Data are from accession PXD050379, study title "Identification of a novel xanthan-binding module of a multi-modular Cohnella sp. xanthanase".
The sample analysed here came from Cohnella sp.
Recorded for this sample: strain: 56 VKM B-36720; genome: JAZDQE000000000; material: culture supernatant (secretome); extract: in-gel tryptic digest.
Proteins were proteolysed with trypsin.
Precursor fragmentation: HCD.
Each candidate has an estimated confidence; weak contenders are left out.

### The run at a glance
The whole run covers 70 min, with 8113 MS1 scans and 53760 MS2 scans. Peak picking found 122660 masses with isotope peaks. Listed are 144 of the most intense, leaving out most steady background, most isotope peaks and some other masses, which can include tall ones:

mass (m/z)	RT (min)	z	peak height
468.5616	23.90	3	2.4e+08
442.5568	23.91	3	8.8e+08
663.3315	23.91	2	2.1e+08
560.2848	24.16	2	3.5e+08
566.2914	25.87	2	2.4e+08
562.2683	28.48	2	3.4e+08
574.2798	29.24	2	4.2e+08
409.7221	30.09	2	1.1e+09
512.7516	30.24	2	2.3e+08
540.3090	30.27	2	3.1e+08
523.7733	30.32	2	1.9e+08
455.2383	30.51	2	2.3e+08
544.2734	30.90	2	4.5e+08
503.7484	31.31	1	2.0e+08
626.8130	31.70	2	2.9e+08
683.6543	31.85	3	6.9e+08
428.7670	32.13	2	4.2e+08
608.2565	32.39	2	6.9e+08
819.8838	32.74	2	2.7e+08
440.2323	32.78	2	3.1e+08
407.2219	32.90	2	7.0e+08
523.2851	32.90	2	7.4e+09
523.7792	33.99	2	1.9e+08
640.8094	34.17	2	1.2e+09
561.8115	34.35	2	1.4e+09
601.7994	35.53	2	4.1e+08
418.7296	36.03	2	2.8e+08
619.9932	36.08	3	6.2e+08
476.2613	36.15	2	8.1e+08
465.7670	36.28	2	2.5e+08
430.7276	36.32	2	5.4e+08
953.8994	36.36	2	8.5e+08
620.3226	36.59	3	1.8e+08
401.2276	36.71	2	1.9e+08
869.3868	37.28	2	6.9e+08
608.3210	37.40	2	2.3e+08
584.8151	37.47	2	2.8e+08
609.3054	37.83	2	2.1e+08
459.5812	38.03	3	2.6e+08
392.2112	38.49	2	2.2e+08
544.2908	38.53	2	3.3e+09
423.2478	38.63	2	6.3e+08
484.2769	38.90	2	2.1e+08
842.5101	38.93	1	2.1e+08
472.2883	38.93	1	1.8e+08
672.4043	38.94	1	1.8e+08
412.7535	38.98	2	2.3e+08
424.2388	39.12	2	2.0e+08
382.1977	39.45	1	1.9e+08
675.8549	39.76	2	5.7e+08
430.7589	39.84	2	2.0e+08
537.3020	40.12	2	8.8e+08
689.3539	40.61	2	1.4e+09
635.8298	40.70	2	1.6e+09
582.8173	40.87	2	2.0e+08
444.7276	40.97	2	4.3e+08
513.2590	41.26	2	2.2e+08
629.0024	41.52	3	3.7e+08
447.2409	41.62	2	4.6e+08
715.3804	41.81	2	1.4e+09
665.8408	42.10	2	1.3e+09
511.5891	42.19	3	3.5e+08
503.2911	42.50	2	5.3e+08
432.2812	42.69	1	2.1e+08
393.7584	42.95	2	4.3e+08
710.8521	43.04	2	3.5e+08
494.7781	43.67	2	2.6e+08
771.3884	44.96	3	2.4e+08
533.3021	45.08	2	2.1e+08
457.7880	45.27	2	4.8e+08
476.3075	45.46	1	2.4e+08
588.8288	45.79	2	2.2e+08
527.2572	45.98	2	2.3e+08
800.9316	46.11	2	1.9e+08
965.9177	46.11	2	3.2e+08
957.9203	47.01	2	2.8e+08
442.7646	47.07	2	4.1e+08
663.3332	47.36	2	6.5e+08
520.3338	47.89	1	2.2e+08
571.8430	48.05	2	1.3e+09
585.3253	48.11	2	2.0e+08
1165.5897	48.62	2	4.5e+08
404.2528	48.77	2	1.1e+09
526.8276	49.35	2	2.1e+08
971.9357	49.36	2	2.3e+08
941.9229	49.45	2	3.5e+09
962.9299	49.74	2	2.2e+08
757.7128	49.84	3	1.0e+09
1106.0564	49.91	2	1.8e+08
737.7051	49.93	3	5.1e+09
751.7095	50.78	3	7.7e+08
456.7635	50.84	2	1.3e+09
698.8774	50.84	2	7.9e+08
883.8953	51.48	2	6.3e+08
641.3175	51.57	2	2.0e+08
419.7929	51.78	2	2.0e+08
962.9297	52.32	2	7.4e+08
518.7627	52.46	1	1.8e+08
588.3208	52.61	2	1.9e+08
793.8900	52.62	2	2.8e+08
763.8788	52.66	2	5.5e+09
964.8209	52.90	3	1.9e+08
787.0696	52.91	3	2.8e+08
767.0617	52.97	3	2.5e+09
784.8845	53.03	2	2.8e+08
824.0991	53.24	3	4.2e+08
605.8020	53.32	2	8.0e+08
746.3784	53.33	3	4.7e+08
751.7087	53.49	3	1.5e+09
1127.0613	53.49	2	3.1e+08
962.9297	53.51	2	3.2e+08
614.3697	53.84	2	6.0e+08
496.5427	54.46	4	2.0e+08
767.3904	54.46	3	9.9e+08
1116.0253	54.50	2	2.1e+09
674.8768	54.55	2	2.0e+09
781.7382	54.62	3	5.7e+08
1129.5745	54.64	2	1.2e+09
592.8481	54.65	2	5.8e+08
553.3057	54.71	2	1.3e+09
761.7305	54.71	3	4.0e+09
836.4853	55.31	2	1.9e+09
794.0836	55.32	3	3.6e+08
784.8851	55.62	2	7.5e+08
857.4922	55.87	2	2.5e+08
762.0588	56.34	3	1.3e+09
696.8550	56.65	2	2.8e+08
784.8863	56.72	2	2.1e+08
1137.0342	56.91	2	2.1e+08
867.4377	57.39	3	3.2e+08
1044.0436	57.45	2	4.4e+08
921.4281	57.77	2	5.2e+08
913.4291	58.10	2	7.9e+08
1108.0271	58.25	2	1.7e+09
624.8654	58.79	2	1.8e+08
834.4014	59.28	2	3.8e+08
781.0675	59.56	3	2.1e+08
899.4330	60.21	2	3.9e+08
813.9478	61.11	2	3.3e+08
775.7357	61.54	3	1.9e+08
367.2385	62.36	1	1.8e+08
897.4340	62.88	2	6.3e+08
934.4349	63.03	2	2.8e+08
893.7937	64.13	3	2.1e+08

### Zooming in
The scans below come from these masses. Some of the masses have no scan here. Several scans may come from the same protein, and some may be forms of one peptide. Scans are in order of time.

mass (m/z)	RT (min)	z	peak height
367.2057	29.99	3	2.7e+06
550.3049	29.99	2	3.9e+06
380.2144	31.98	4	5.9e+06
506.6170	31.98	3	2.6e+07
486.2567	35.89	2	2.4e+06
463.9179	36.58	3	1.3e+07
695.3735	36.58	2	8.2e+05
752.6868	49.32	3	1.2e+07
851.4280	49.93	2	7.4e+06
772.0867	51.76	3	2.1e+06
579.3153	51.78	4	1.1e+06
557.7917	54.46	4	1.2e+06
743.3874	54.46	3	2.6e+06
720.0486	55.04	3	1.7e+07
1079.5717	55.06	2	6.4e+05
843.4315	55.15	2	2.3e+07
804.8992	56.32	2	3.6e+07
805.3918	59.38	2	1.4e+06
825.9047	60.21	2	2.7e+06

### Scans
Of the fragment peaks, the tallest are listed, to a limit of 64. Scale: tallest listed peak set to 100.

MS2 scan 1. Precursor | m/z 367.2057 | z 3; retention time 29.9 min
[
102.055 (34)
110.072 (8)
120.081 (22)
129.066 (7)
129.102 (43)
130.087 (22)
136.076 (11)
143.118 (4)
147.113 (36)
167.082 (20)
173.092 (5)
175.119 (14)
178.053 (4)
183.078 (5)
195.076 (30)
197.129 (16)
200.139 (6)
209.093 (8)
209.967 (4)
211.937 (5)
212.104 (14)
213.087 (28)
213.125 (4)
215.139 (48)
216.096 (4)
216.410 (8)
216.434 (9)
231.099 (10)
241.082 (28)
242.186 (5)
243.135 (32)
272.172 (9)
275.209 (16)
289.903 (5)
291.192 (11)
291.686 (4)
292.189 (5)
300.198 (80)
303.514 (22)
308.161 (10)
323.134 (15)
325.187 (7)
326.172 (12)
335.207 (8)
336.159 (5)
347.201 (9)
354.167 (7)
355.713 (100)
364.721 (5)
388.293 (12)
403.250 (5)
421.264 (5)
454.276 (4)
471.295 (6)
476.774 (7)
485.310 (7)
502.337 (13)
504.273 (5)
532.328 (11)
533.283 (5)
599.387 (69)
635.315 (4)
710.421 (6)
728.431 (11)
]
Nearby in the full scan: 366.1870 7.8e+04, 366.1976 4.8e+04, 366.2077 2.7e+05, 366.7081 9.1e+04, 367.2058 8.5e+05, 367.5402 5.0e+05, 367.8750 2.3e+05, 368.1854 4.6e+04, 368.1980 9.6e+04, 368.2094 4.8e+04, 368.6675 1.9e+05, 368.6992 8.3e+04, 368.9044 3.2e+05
Peak assignments:
y6-H2O²⁺	355.71
y5²⁺	300.20
y5	599.39
internal-EI-CO	215.14
y1-H2O	129.10
y1	147.11
a1	102.06
internal-EI	243.14
b2-H2O	241.08
y1-NH3	130.09
y2	275.21
internal-PN	212.10
y4	502.34
y3	388.29
y6	728.43
a2	231.10
b3-H2O	354.17
internal-PNL	325.19
y4-NH3	485.31
y8-H2O²⁺	476.77
y6-H2O	710.42
y7²⁺	421.26
internal-LK	242.19
y6²⁺	364.72
y5-NH3²⁺	291.69
Interpretation: EEIEPNLKK
Assignment confidence: secure
From: Ketol-acid reductoisomerase (NADP(+)) (ilvC, A0ABT6TK08, Cohnella hashimotonis)

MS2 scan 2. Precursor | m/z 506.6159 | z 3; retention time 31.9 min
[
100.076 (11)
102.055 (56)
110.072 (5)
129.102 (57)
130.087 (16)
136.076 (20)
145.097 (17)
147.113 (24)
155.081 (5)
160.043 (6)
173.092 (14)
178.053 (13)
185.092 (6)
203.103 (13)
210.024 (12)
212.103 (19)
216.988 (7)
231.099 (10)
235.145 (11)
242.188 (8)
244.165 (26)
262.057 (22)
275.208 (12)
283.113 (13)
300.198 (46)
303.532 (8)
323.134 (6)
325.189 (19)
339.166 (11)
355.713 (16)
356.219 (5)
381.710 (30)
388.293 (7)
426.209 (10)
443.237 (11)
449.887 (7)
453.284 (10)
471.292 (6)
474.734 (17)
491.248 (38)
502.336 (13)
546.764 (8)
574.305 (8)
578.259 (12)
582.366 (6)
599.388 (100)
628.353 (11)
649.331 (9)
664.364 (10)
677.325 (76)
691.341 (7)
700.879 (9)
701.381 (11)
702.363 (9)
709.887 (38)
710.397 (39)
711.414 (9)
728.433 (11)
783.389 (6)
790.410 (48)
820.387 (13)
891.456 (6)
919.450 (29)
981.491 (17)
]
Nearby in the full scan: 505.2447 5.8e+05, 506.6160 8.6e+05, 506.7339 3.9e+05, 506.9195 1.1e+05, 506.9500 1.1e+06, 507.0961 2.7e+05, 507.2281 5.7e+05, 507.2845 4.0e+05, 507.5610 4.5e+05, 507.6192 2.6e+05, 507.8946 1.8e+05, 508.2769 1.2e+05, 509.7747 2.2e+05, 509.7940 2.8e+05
Against scan 1, this peptide measures about 418.23 Da heavier. The peaks in common include scan 1's y1, y2, y3, y4, y5, y5²⁺ and y6.
Peak assignments:
y5	599.39
b5	677.33
y1-H2O	129.10
immonium E	102.06
b6	790.41
y5²⁺	300.20
y11²⁺	709.89
b7	919.45
y1	147.11
immonium Y	136.08
internal-PN	212.10
internal-PNL	325.19
y6-H2O²⁺	355.71
y1-NH3	130.09
y4	502.34
internal-YREE	578.26
y2	275.21
y11-H2O²⁺ M+1	701.38
b5²⁺	339.17
y10²⁺	628.35
a2	235.15
y6	728.43
internal-PNLK	453.28
a5	649.33
y11-H2O²⁺	700.88
internal-LK	242.19
y3	388.29
y5-NH3	582.37
a7	891.46
Interpretation: VYREEIEPNLKK
Assignment confidence: secure
From: Ketol-acid reductoisomerase (NADP(+)) (ilvC, A0ABT6TK08, Cohnella hashimotonis)

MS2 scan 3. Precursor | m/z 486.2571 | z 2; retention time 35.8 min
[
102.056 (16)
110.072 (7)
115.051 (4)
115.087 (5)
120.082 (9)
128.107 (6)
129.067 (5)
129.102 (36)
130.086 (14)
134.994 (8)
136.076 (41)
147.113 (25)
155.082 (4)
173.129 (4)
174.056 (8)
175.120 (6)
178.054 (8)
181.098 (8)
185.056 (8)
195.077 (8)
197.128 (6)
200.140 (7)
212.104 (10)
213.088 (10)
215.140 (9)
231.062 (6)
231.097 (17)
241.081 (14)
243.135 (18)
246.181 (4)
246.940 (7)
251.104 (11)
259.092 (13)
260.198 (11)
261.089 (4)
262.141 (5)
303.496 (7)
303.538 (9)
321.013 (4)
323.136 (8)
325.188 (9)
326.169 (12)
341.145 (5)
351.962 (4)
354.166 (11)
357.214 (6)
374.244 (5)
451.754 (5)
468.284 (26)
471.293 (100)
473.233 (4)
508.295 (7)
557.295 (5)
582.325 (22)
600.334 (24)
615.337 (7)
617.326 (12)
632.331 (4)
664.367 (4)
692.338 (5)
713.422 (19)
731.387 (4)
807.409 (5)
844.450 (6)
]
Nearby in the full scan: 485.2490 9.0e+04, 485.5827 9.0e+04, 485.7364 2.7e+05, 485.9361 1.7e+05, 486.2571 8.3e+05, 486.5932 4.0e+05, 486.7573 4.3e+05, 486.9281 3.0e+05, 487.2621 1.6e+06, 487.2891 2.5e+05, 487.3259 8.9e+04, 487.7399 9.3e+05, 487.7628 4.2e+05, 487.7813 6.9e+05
Against scan 1, the neutral mass is about 128.10 Da lighter. The peaks in common include scan 1's y1. Moved by the same mass, divided by the ion's charge: scan 1's y3 to 260.20 (y2 here), y4 to 374.24 (y3 here), y5 to 471.29 (y4 here), y6 to 600.33 (y5 here), y7²⁺ to 357.21 (y6²⁺ here).
Peak assignments:
y4	471.29
y1-H2O	129.10
y1	147.11
y5	600.33
y5-H2O	582.33
y6	713.42
internal-EI	243.14
a2	231.10
a1	102.06
b2-H2O	241.08
y1-NH3	130.09
b2	259.09
b3-H2O	354.17
y2	260.20
internal-PN	212.10
internal-PNL	325.19
internal-EI-CO	215.14
internal-EPN-H2O	323.14
y6²⁺	357.21
internal-EPN	341.15
y3	374.24
Interpretation: EEIEPNLK
Assignment confidence: secure
From: Ketol-acid reductoisomerase (NADP(+)) (ilvC, A0ABT6TK08, Cohnella hashimotonis)

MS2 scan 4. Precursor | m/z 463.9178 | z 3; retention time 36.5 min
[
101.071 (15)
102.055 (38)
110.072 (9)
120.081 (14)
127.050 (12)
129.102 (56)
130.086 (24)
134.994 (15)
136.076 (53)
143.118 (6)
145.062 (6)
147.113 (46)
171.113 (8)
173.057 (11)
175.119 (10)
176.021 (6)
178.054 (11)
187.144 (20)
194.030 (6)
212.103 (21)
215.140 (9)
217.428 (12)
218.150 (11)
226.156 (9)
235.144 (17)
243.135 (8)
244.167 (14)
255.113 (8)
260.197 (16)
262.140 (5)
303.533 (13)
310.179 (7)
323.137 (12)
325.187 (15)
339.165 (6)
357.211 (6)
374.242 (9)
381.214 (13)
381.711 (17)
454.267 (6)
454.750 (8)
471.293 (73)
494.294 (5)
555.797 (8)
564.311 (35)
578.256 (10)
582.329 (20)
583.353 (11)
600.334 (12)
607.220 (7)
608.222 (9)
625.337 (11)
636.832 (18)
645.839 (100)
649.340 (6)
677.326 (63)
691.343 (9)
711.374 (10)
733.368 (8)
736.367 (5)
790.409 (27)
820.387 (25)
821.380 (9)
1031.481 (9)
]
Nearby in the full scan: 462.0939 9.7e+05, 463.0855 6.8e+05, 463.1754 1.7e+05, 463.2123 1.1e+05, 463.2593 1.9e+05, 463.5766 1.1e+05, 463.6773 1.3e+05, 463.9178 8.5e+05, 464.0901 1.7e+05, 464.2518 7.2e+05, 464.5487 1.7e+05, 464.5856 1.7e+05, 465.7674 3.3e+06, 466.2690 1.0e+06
Compared with scan 2, this peptide measures about 128.09 Da lighter. The peaks in common include scan 2's b5, b5²⁺, b6 and y1. Shifted by that mass, divided by the ion's charge: scan 2's y3 to 260.20 (y2 here), y4 to 374.24 (y3 here), y5 to 471.29 (y4 here), y6 to 600.33 (y5 here), y10²⁺ to 564.31 (y9²⁺ here).
Peak assignments:
y10²⁺	645.84
y4	471.29
b5	677.33
y1-H2O	129.10
immonium Y	136.08
y1	147.11
immonium E	102.06
y9²⁺	564.31
b6	790.41
y1-NH3	130.09
internal-PN	212.10
y5-H2O	582.33
y10-H2O²⁺	636.83
a2	235.14
y2	260.20
internal-PNL	325.19
y5	600.33
internal-YREE	578.26
internal-EI-CO	215.14
y3	374.24
internal-EI	243.14
y9-NH3²⁺	555.80
y6²⁺	357.21
b5²⁺	339.17
y4-NH3	454.27
Interpretation: VYREEIEPNLK
Assignment confidence: secure
From: Ketol-acid reductoisomerase (NADP(+)) (ilvC, A0ABT6TK08, Cohnella hashimotonis)

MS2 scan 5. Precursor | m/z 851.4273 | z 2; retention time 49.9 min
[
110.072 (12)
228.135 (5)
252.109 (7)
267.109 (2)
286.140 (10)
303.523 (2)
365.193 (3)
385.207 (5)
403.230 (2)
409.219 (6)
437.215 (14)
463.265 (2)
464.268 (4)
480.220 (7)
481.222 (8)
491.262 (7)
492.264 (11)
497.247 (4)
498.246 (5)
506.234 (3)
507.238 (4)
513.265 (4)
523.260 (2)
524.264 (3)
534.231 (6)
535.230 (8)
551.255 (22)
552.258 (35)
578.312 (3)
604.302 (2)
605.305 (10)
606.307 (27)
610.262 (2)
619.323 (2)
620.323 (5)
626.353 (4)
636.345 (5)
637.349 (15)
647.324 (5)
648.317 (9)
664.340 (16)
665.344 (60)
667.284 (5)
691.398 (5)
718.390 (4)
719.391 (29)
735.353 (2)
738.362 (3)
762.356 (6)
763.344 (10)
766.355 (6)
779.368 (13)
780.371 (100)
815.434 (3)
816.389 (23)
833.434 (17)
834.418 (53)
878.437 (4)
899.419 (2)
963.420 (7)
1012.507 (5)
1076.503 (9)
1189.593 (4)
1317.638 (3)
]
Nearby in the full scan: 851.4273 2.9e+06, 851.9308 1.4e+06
Peak assignments:
y7	816.39
b3	286.14
y9	1076.50
y8	963.42
y9-CH4SO	1012.51
b4	385.21
y10	1189.59
b5	513.27
b6	626.35
y11	1317.64
y8-CH4SO	899.42
y5	604.30
Interpretation: ADVVQILM(+15.99)PDETQAR
Assignment confidence: probable
From: Ketol-acid reductoisomerase (NADP(+)) (ilvC, A0ABT6TK08, Cohnella hashimotonis)

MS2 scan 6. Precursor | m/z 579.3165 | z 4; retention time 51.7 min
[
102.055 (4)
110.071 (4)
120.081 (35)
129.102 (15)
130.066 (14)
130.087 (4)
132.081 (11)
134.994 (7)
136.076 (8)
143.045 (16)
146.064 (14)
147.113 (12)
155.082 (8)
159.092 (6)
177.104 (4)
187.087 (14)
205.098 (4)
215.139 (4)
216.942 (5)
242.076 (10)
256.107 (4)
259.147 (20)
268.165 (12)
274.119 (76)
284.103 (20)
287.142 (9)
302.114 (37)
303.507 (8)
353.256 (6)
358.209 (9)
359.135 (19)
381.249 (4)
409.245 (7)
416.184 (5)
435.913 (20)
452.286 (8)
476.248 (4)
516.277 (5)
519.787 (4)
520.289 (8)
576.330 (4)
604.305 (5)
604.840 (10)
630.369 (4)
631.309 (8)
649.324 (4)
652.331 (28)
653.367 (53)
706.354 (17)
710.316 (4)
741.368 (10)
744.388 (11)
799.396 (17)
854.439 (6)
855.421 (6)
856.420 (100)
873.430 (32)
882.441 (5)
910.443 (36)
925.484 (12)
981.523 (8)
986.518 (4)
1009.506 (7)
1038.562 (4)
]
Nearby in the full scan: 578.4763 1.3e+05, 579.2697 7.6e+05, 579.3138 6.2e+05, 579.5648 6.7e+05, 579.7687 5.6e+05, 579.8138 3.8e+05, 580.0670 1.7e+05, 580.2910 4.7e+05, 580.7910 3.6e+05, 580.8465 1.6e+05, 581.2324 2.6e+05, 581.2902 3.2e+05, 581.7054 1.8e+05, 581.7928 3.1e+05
Peak assignments:
y13²⁺	653.37
b8	910.44
immonium F	120.08
y13³⁺	435.91
b6	706.35
y1-H2O	129.10
internal-PGL	268.17
y1	147.11
y9	925.48
y7	741.37
y12²⁺	604.84
b4	520.29
immonium Y	136.08
internal-PGLIA	452.29
b9	1009.51
y8	854.44
y6	604.31
a8	882.44
immonium E	102.06
immonium H	110.07
internal-PGLI	381.25
y10	1038.56
y1-NH3	130.09
b5	649.32
y5	476.25
y10²⁺	519.79
y11²⁺	576.33
Interpretation: RTYVEGFGVPGLIAIHQNGTGK
Assignment confidence: secure
From: Ketol-acid reductoisomerase (NADP(+)) (ilvC, A0ABT6TK08, Cohnella hashimotonis)

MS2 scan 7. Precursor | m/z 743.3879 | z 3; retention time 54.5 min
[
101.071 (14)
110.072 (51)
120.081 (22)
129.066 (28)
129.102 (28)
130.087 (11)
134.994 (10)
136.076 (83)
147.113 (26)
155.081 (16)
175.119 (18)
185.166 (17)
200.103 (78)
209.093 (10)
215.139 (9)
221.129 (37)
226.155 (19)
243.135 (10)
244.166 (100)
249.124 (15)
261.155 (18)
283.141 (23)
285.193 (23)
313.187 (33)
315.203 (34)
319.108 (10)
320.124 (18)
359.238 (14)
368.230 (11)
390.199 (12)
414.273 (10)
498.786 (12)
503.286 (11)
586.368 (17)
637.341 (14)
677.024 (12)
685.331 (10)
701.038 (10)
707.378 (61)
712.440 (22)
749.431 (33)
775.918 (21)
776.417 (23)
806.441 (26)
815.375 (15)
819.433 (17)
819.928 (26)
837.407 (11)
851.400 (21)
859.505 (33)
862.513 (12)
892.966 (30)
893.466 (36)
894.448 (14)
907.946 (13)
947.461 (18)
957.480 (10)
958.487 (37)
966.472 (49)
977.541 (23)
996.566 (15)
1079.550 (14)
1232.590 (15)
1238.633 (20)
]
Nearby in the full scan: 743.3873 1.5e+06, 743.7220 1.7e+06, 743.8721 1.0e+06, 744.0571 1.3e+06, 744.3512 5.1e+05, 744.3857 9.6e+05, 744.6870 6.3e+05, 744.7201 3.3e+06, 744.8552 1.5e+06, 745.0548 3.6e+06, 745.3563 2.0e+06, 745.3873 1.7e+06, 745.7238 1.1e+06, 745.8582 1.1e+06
Peak assignments:
y2	244.17
b3	200.10
immonium H	110.07
y17²⁺	958.49
y16²⁺ M+1	893.47
y3	315.20
y8	859.51
b4	313.19
y16²⁺	892.97
b2	129.07
y1-H2O	129.10
y15²⁺ M+1	819.93
y1	147.11
a4	285.19
y14²⁺ M+1	776.42
y7	712.44
immonium F	120.08
y14²⁺	775.92
b16²⁺	851.40
y2-H2O	226.16
y15²⁺	819.43
y9	996.57
b12	1232.59
a2	101.07
b17²⁺	907.95
y9²⁺	498.79
y18³⁺	677.02
y1-NH3	130.09
y4	414.27
b18²⁺	957.48
b13²⁺	685.33
Interpretation: GAALMFSHGFNVHFGQIVAPK
Assignment confidence: secure
From: Ketol-acid reductoisomerase (NADP(+)) (ilvC, A0ABT6TK08, Cohnella hashimotonis)
Probably mixed in: SSYPGQITGNM(+15.99)IC(+57.02)VGFLEGGK (3+, m/z 744.35): y3 261.16, y4 390.20, y5 503.29, y7 707.38, y8 806.44, y9 966.47, y10 1079.55

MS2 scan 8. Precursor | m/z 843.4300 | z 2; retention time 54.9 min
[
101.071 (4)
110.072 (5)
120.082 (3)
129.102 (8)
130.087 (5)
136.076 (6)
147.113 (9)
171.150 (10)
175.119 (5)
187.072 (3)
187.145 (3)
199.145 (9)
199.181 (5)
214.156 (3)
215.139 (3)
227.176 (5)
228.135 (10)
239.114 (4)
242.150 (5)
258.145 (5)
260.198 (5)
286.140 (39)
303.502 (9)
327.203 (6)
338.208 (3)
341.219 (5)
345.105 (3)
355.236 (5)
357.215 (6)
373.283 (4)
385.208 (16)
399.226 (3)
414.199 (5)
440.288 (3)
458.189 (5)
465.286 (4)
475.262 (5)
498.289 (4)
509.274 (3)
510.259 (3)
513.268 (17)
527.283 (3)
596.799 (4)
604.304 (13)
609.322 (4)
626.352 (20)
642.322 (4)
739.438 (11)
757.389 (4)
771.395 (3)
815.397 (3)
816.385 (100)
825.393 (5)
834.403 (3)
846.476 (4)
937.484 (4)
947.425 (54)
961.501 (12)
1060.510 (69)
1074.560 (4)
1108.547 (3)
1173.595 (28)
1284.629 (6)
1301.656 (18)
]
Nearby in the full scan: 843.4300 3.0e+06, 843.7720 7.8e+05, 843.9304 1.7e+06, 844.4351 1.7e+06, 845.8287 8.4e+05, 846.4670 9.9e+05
Against scan 5, the neutral mass is about 15.99 Da lighter. The peaks in common include scan 5's b3, b4, b5, b6, y5 and y7. Moved by the same mass: that scan's y8 to 947.43, y9 to 1060.51, y10 to 1173.60, y11 to 1301.66.
Peak assignments:
y7	816.39
y9	1060.51
y8	947.43
b3	286.14
y10	1173.60
b6	626.35
y11	1301.66
b5	513.27
b4	385.21
y5	604.30
b7	739.44
internal-VQ	228.14
internal-VV-CO	171.15
internal-VV	199.15
y11-NH3	1284.63
a4	357.22
internal-VVQ	327.20
internal-IL	227.18
internal-QIL	355.24
internal-VQI	341.22
internal-QI	242.15
a3	258.15
y4	475.26
internal-IL-CO	199.18
y1	175.12
y11-H2O²⁺	642.32
immonium Q	101.07
b6-NH3	609.32
internal-VVQI	440.29
b2	187.07
internal-QI-CO	214.16
Interpretation: ADVVQILMPDETQAR
Assignment confidence: secure
From: Ketol-acid reductoisomerase (NADP(+)) (ilvC, A0ABT6TK08, Cohnella hashimotonis)

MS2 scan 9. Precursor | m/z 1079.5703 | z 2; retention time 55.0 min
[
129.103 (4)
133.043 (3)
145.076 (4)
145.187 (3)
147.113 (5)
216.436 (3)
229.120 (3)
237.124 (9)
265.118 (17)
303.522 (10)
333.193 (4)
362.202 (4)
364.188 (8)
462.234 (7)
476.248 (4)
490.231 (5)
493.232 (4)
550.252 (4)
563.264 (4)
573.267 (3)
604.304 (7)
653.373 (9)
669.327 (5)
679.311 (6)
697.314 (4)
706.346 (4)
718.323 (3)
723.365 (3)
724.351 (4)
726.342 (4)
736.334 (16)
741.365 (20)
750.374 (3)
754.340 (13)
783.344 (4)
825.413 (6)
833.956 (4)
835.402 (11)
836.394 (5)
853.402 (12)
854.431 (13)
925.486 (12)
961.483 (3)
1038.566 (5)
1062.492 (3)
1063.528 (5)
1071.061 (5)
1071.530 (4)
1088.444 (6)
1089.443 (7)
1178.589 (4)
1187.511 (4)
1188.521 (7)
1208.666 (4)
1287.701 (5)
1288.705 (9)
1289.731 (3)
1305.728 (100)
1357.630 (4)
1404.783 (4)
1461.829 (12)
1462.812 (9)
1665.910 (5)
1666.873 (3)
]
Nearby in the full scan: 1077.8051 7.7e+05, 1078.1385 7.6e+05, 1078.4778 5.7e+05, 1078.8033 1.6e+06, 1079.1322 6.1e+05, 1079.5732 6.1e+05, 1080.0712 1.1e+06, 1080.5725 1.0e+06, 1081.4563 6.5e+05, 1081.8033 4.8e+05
Against scan 6, the neutral mass is about 156.11 Da lighter. The peaks in common include scan 6's y1, y5, y6, y7, y9, y10 and y13²⁺. Shifted by that mass: scan 6's b4 to 364.19 (b3 here), b6 to 550.25 (b5 here), b8 to 754.34 (b7 here), b9 to 853.40 (b8 here).
Peak assignments:
y13	1305.73
y7	741.37
b2	265.12
b7-H2O	736.33
b7	754.34
y15	1461.83
b8	853.40
y9	925.49
b8-H2O	835.40
y13²⁺	653.37
a2	237.12
y13-NH3	1288.71
b3	364.19
y6	604.30
a8	825.41
b6-H2O	679.31
y10	1038.57
y17	1665.91
y1	147.11
a6	669.33
y13-H2O	1287.70
prec-NH3²⁺	1071.06
b5	550.25
y12	1208.67
b6	697.31
b4	493.23
y1-H2O	129.10
a7	726.34
y5	476.25
y14	1404.78
y4	362.20
internal-VE	229.12
Interpretation: TYVEGFGVPGLIAIHQNGTGK
Assignment confidence: secure
From: Ketol-acid reductoisomerase (NADP(+)) (ilvC, A0ABT6TK08, Cohnella hashimotonis)

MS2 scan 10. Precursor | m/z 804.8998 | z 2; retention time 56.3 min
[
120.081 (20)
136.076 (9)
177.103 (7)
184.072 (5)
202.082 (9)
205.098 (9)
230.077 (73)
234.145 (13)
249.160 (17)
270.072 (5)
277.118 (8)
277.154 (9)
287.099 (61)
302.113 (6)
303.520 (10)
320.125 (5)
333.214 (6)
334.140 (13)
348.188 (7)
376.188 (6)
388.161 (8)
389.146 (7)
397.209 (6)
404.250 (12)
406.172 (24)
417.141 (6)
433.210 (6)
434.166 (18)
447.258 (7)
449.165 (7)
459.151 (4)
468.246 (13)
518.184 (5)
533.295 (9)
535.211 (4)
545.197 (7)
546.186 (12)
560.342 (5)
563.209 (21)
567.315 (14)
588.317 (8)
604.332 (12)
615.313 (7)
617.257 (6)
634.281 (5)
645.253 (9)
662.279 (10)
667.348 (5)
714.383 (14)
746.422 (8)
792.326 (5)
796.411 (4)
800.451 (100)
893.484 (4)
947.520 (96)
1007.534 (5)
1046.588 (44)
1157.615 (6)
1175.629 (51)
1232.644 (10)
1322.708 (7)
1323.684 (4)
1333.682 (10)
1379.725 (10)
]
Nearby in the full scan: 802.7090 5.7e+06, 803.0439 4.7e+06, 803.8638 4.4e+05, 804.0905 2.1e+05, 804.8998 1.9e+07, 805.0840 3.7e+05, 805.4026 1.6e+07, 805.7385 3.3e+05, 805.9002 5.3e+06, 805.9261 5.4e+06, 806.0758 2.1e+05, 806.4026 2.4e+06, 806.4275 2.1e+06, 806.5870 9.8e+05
Peak assignments:
y8	800.45
y9	947.52
b2	230.08
b3	287.10
y11	1175.63
y10	1046.59
a4	406.17
b5	563.21
immonium F	120.08
b4	434.17
internal-PVAEAV	567.32
y2	234.15
internal-PVAEA	468.25
internal-GFE	334.14
y6	604.33
y4	404.25
b5-NH3	546.19
b6	662.28
y13	1379.73
b6-NH3	645.25
y5	533.30
a2	202.08
internal-GF	205.10
internal-FE	277.12
y11²⁺	588.32
b5-H2O	545.20
internal-DGFE	449.17
y12	1322.71
internal-GF-CO	177.10
internal-PVAE	397.21
internal-GFEV	433.21
y11-H2O	1157.62
y3	333.21
b4-NH3	417.14
internal-FEV	376.19
a6	634.28
b3-NH3	270.07
internal-DGF	320.13
b7-NH3	792.33
Interpretation: NDGFEVFPVAEAVSK
Assignment confidence: secure
From: Ketol-acid reductoisomerase (NADP(+)) (ilvC, A0ABT6TK08, Cohnella hashimotonis)

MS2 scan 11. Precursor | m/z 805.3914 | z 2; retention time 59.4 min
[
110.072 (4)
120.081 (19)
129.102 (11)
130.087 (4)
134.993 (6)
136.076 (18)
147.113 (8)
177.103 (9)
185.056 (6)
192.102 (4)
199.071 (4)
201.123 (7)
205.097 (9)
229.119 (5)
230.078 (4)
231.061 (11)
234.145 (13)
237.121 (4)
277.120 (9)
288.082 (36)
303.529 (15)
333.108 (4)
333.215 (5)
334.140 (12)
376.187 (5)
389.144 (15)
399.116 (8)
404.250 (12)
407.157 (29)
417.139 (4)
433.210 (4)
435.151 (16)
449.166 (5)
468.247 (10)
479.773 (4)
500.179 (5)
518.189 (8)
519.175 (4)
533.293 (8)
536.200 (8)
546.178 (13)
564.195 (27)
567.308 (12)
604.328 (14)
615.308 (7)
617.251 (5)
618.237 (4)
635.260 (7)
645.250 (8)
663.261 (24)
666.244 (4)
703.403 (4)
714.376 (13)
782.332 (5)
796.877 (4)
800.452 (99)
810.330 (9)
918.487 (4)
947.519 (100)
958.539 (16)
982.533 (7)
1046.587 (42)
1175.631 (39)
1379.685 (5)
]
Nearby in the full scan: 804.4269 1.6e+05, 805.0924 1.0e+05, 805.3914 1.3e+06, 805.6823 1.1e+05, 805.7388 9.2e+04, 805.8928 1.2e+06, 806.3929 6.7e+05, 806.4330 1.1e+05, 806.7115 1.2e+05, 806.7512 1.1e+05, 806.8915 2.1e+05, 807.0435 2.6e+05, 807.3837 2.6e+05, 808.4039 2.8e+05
Relative to scan 10, this peptide measures about 0.98 Da heavier. Shared peaks include scan 10's y3, y4, y5, y6, y8, y9, y10 and y11. Shifted by that mass: scan 10's b2 to 231.06, b3 to 288.08, b4 to 435.15, b5 to 564.20, b6 to 663.26.
Peak assignments:
y9	947.52
y8	800.45
y10	1046.59
y11	1175.63
b3	288.08
a4	407.16
b5	564.20
b6	663.26
immonium F	120.08
b4	435.15
y6	604.33
y2	234.15
b5-H2O	546.18
internal-GFE	334.14
y4	404.25
b2	231.06
y1-H2O	129.10
internal-PVAEA	468.25
internal-GF	205.10
internal-GF-CO	177.10
b7	810.33
internal-FE	277.12
y5	533.29
a5	536.20
y1	147.11
b6-H2O	645.25
internal-EV-CO	201.12
y3	333.22
internal-DGFE	449.17
internal-FEV	376.19
a7	782.33
internal-EV	229.12
internal-GFEV	433.21
prec-NH3²⁺	796.88
y7	703.40
b4-H2O	417.14
y1-NH3	130.09
Interpretation: N(+0.98)DGFEVFPVAEAVSK
Assignment confidence: secure
From: Ketol-acid reductoisomerase (NADP(+)) (ilvC, A0ABT6TK08, Cohnella hashimotonis)

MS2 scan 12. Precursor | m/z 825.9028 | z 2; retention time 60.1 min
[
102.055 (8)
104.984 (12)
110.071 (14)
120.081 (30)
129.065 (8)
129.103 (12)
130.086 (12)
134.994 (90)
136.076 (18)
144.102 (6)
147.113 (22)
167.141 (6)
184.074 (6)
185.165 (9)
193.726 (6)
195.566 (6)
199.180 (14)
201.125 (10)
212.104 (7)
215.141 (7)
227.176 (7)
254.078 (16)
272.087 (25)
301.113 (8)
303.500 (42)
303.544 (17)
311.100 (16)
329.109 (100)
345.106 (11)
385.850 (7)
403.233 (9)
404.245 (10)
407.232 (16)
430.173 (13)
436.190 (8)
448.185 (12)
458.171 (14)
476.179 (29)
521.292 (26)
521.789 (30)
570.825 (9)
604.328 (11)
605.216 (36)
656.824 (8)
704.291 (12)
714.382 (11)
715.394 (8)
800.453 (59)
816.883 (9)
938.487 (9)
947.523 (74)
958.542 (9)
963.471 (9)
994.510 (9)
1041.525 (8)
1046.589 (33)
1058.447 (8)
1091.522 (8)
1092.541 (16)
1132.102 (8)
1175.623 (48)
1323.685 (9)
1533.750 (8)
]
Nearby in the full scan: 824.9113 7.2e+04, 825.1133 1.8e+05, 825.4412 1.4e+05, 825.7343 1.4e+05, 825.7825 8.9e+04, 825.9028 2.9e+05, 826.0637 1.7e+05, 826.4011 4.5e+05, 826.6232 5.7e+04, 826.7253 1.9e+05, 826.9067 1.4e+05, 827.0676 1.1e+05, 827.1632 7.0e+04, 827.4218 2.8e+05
Relative to scan 10, the neutral mass is about 42.01 Da heavier. Recurring here: scan 10's y4, y6, y8, y9, y10 and y11. Moved by the same mass: that scan's b2 to 272.09, b3 to 329.11, b4 to 476.18, b5 to 605.22, b6 to 704.29.
Peak assignments:
b3	329.11
y9	947.52
y8	800.45
y11	1175.62
b5	605.22
y10	1046.59
immonium F	120.08
b4	476.18
b2	272.09
y1	147.11
b2-H2O	254.08
b3-H2O	311.10
b4-H2O	458.17
y1-H2O	129.10
a4	448.19
b6	704.29
y1-NH3	130.09
y6	604.33
y4	404.25
a3	301.11
immonium E	102.06
a1	129.07
Interpretation: (+42.01)-NDGFEVFPVAEAVSK
Assignment confidence: favoured
From: Ketol-acid reductoisomerase (NADP(+)) (ilvC, A0ABT6TK08, Cohnella hashimotonis), if the peptide is right

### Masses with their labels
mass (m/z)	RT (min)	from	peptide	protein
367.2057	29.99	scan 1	EEIEPNLKK	ilvC
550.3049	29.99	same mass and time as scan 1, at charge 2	EEIEPNLKK	ilvC
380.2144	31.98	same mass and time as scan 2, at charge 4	VYREEIEPNLKK	ilvC
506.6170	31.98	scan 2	VYREEIEPNLKK	ilvC
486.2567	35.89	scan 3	EEIEPNLK	ilvC
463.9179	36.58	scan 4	VYREEIEPNLK	ilvC
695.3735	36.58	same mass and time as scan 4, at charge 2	VYREEIEPNLK	ilvC
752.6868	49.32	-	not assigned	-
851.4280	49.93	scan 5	ADVVQILM(+15.99)PDETQAR	ilvC
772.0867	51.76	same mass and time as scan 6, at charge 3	RTYVEGFGVPGLIAIHQNGTGK	ilvC
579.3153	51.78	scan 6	RTYVEGFGVPGLIAIHQNGTGK	ilvC
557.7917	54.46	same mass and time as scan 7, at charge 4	GAALMFSHGFNVHFGQIVAPK	ilvC
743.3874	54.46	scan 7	GAALMFSHGFNVHFGQIVAPK	ilvC
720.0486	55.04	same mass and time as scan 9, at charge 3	TYVEGFGVPGLIAIHQNGTGK	ilvC
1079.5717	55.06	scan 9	TYVEGFGVPGLIAIHQNGTGK	ilvC
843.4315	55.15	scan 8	ADVVQILMPDETQAR	ilvC
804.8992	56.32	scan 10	NDGFEVFPVAEAVSK	ilvC
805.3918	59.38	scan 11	N(+0.98)DGFEVFPVAEAVSK	ilvC
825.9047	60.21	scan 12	(+42.01)-NDGFEVFPVAEAVSK (uncertain)	ilvC, if the peptide is right

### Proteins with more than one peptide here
- Scans 1, 2, 3, 4, 5, 6, 7, 8, 9, 10 and 11: 9 peptides of Ketol-acid reductoisomerase (NADP(+)) (ilvC, A0ABT6TK08, Cohnella hashimotonis). These scans cover residues 59-121 and 139-160 of its 330 residues. Scan 12 may belong here too.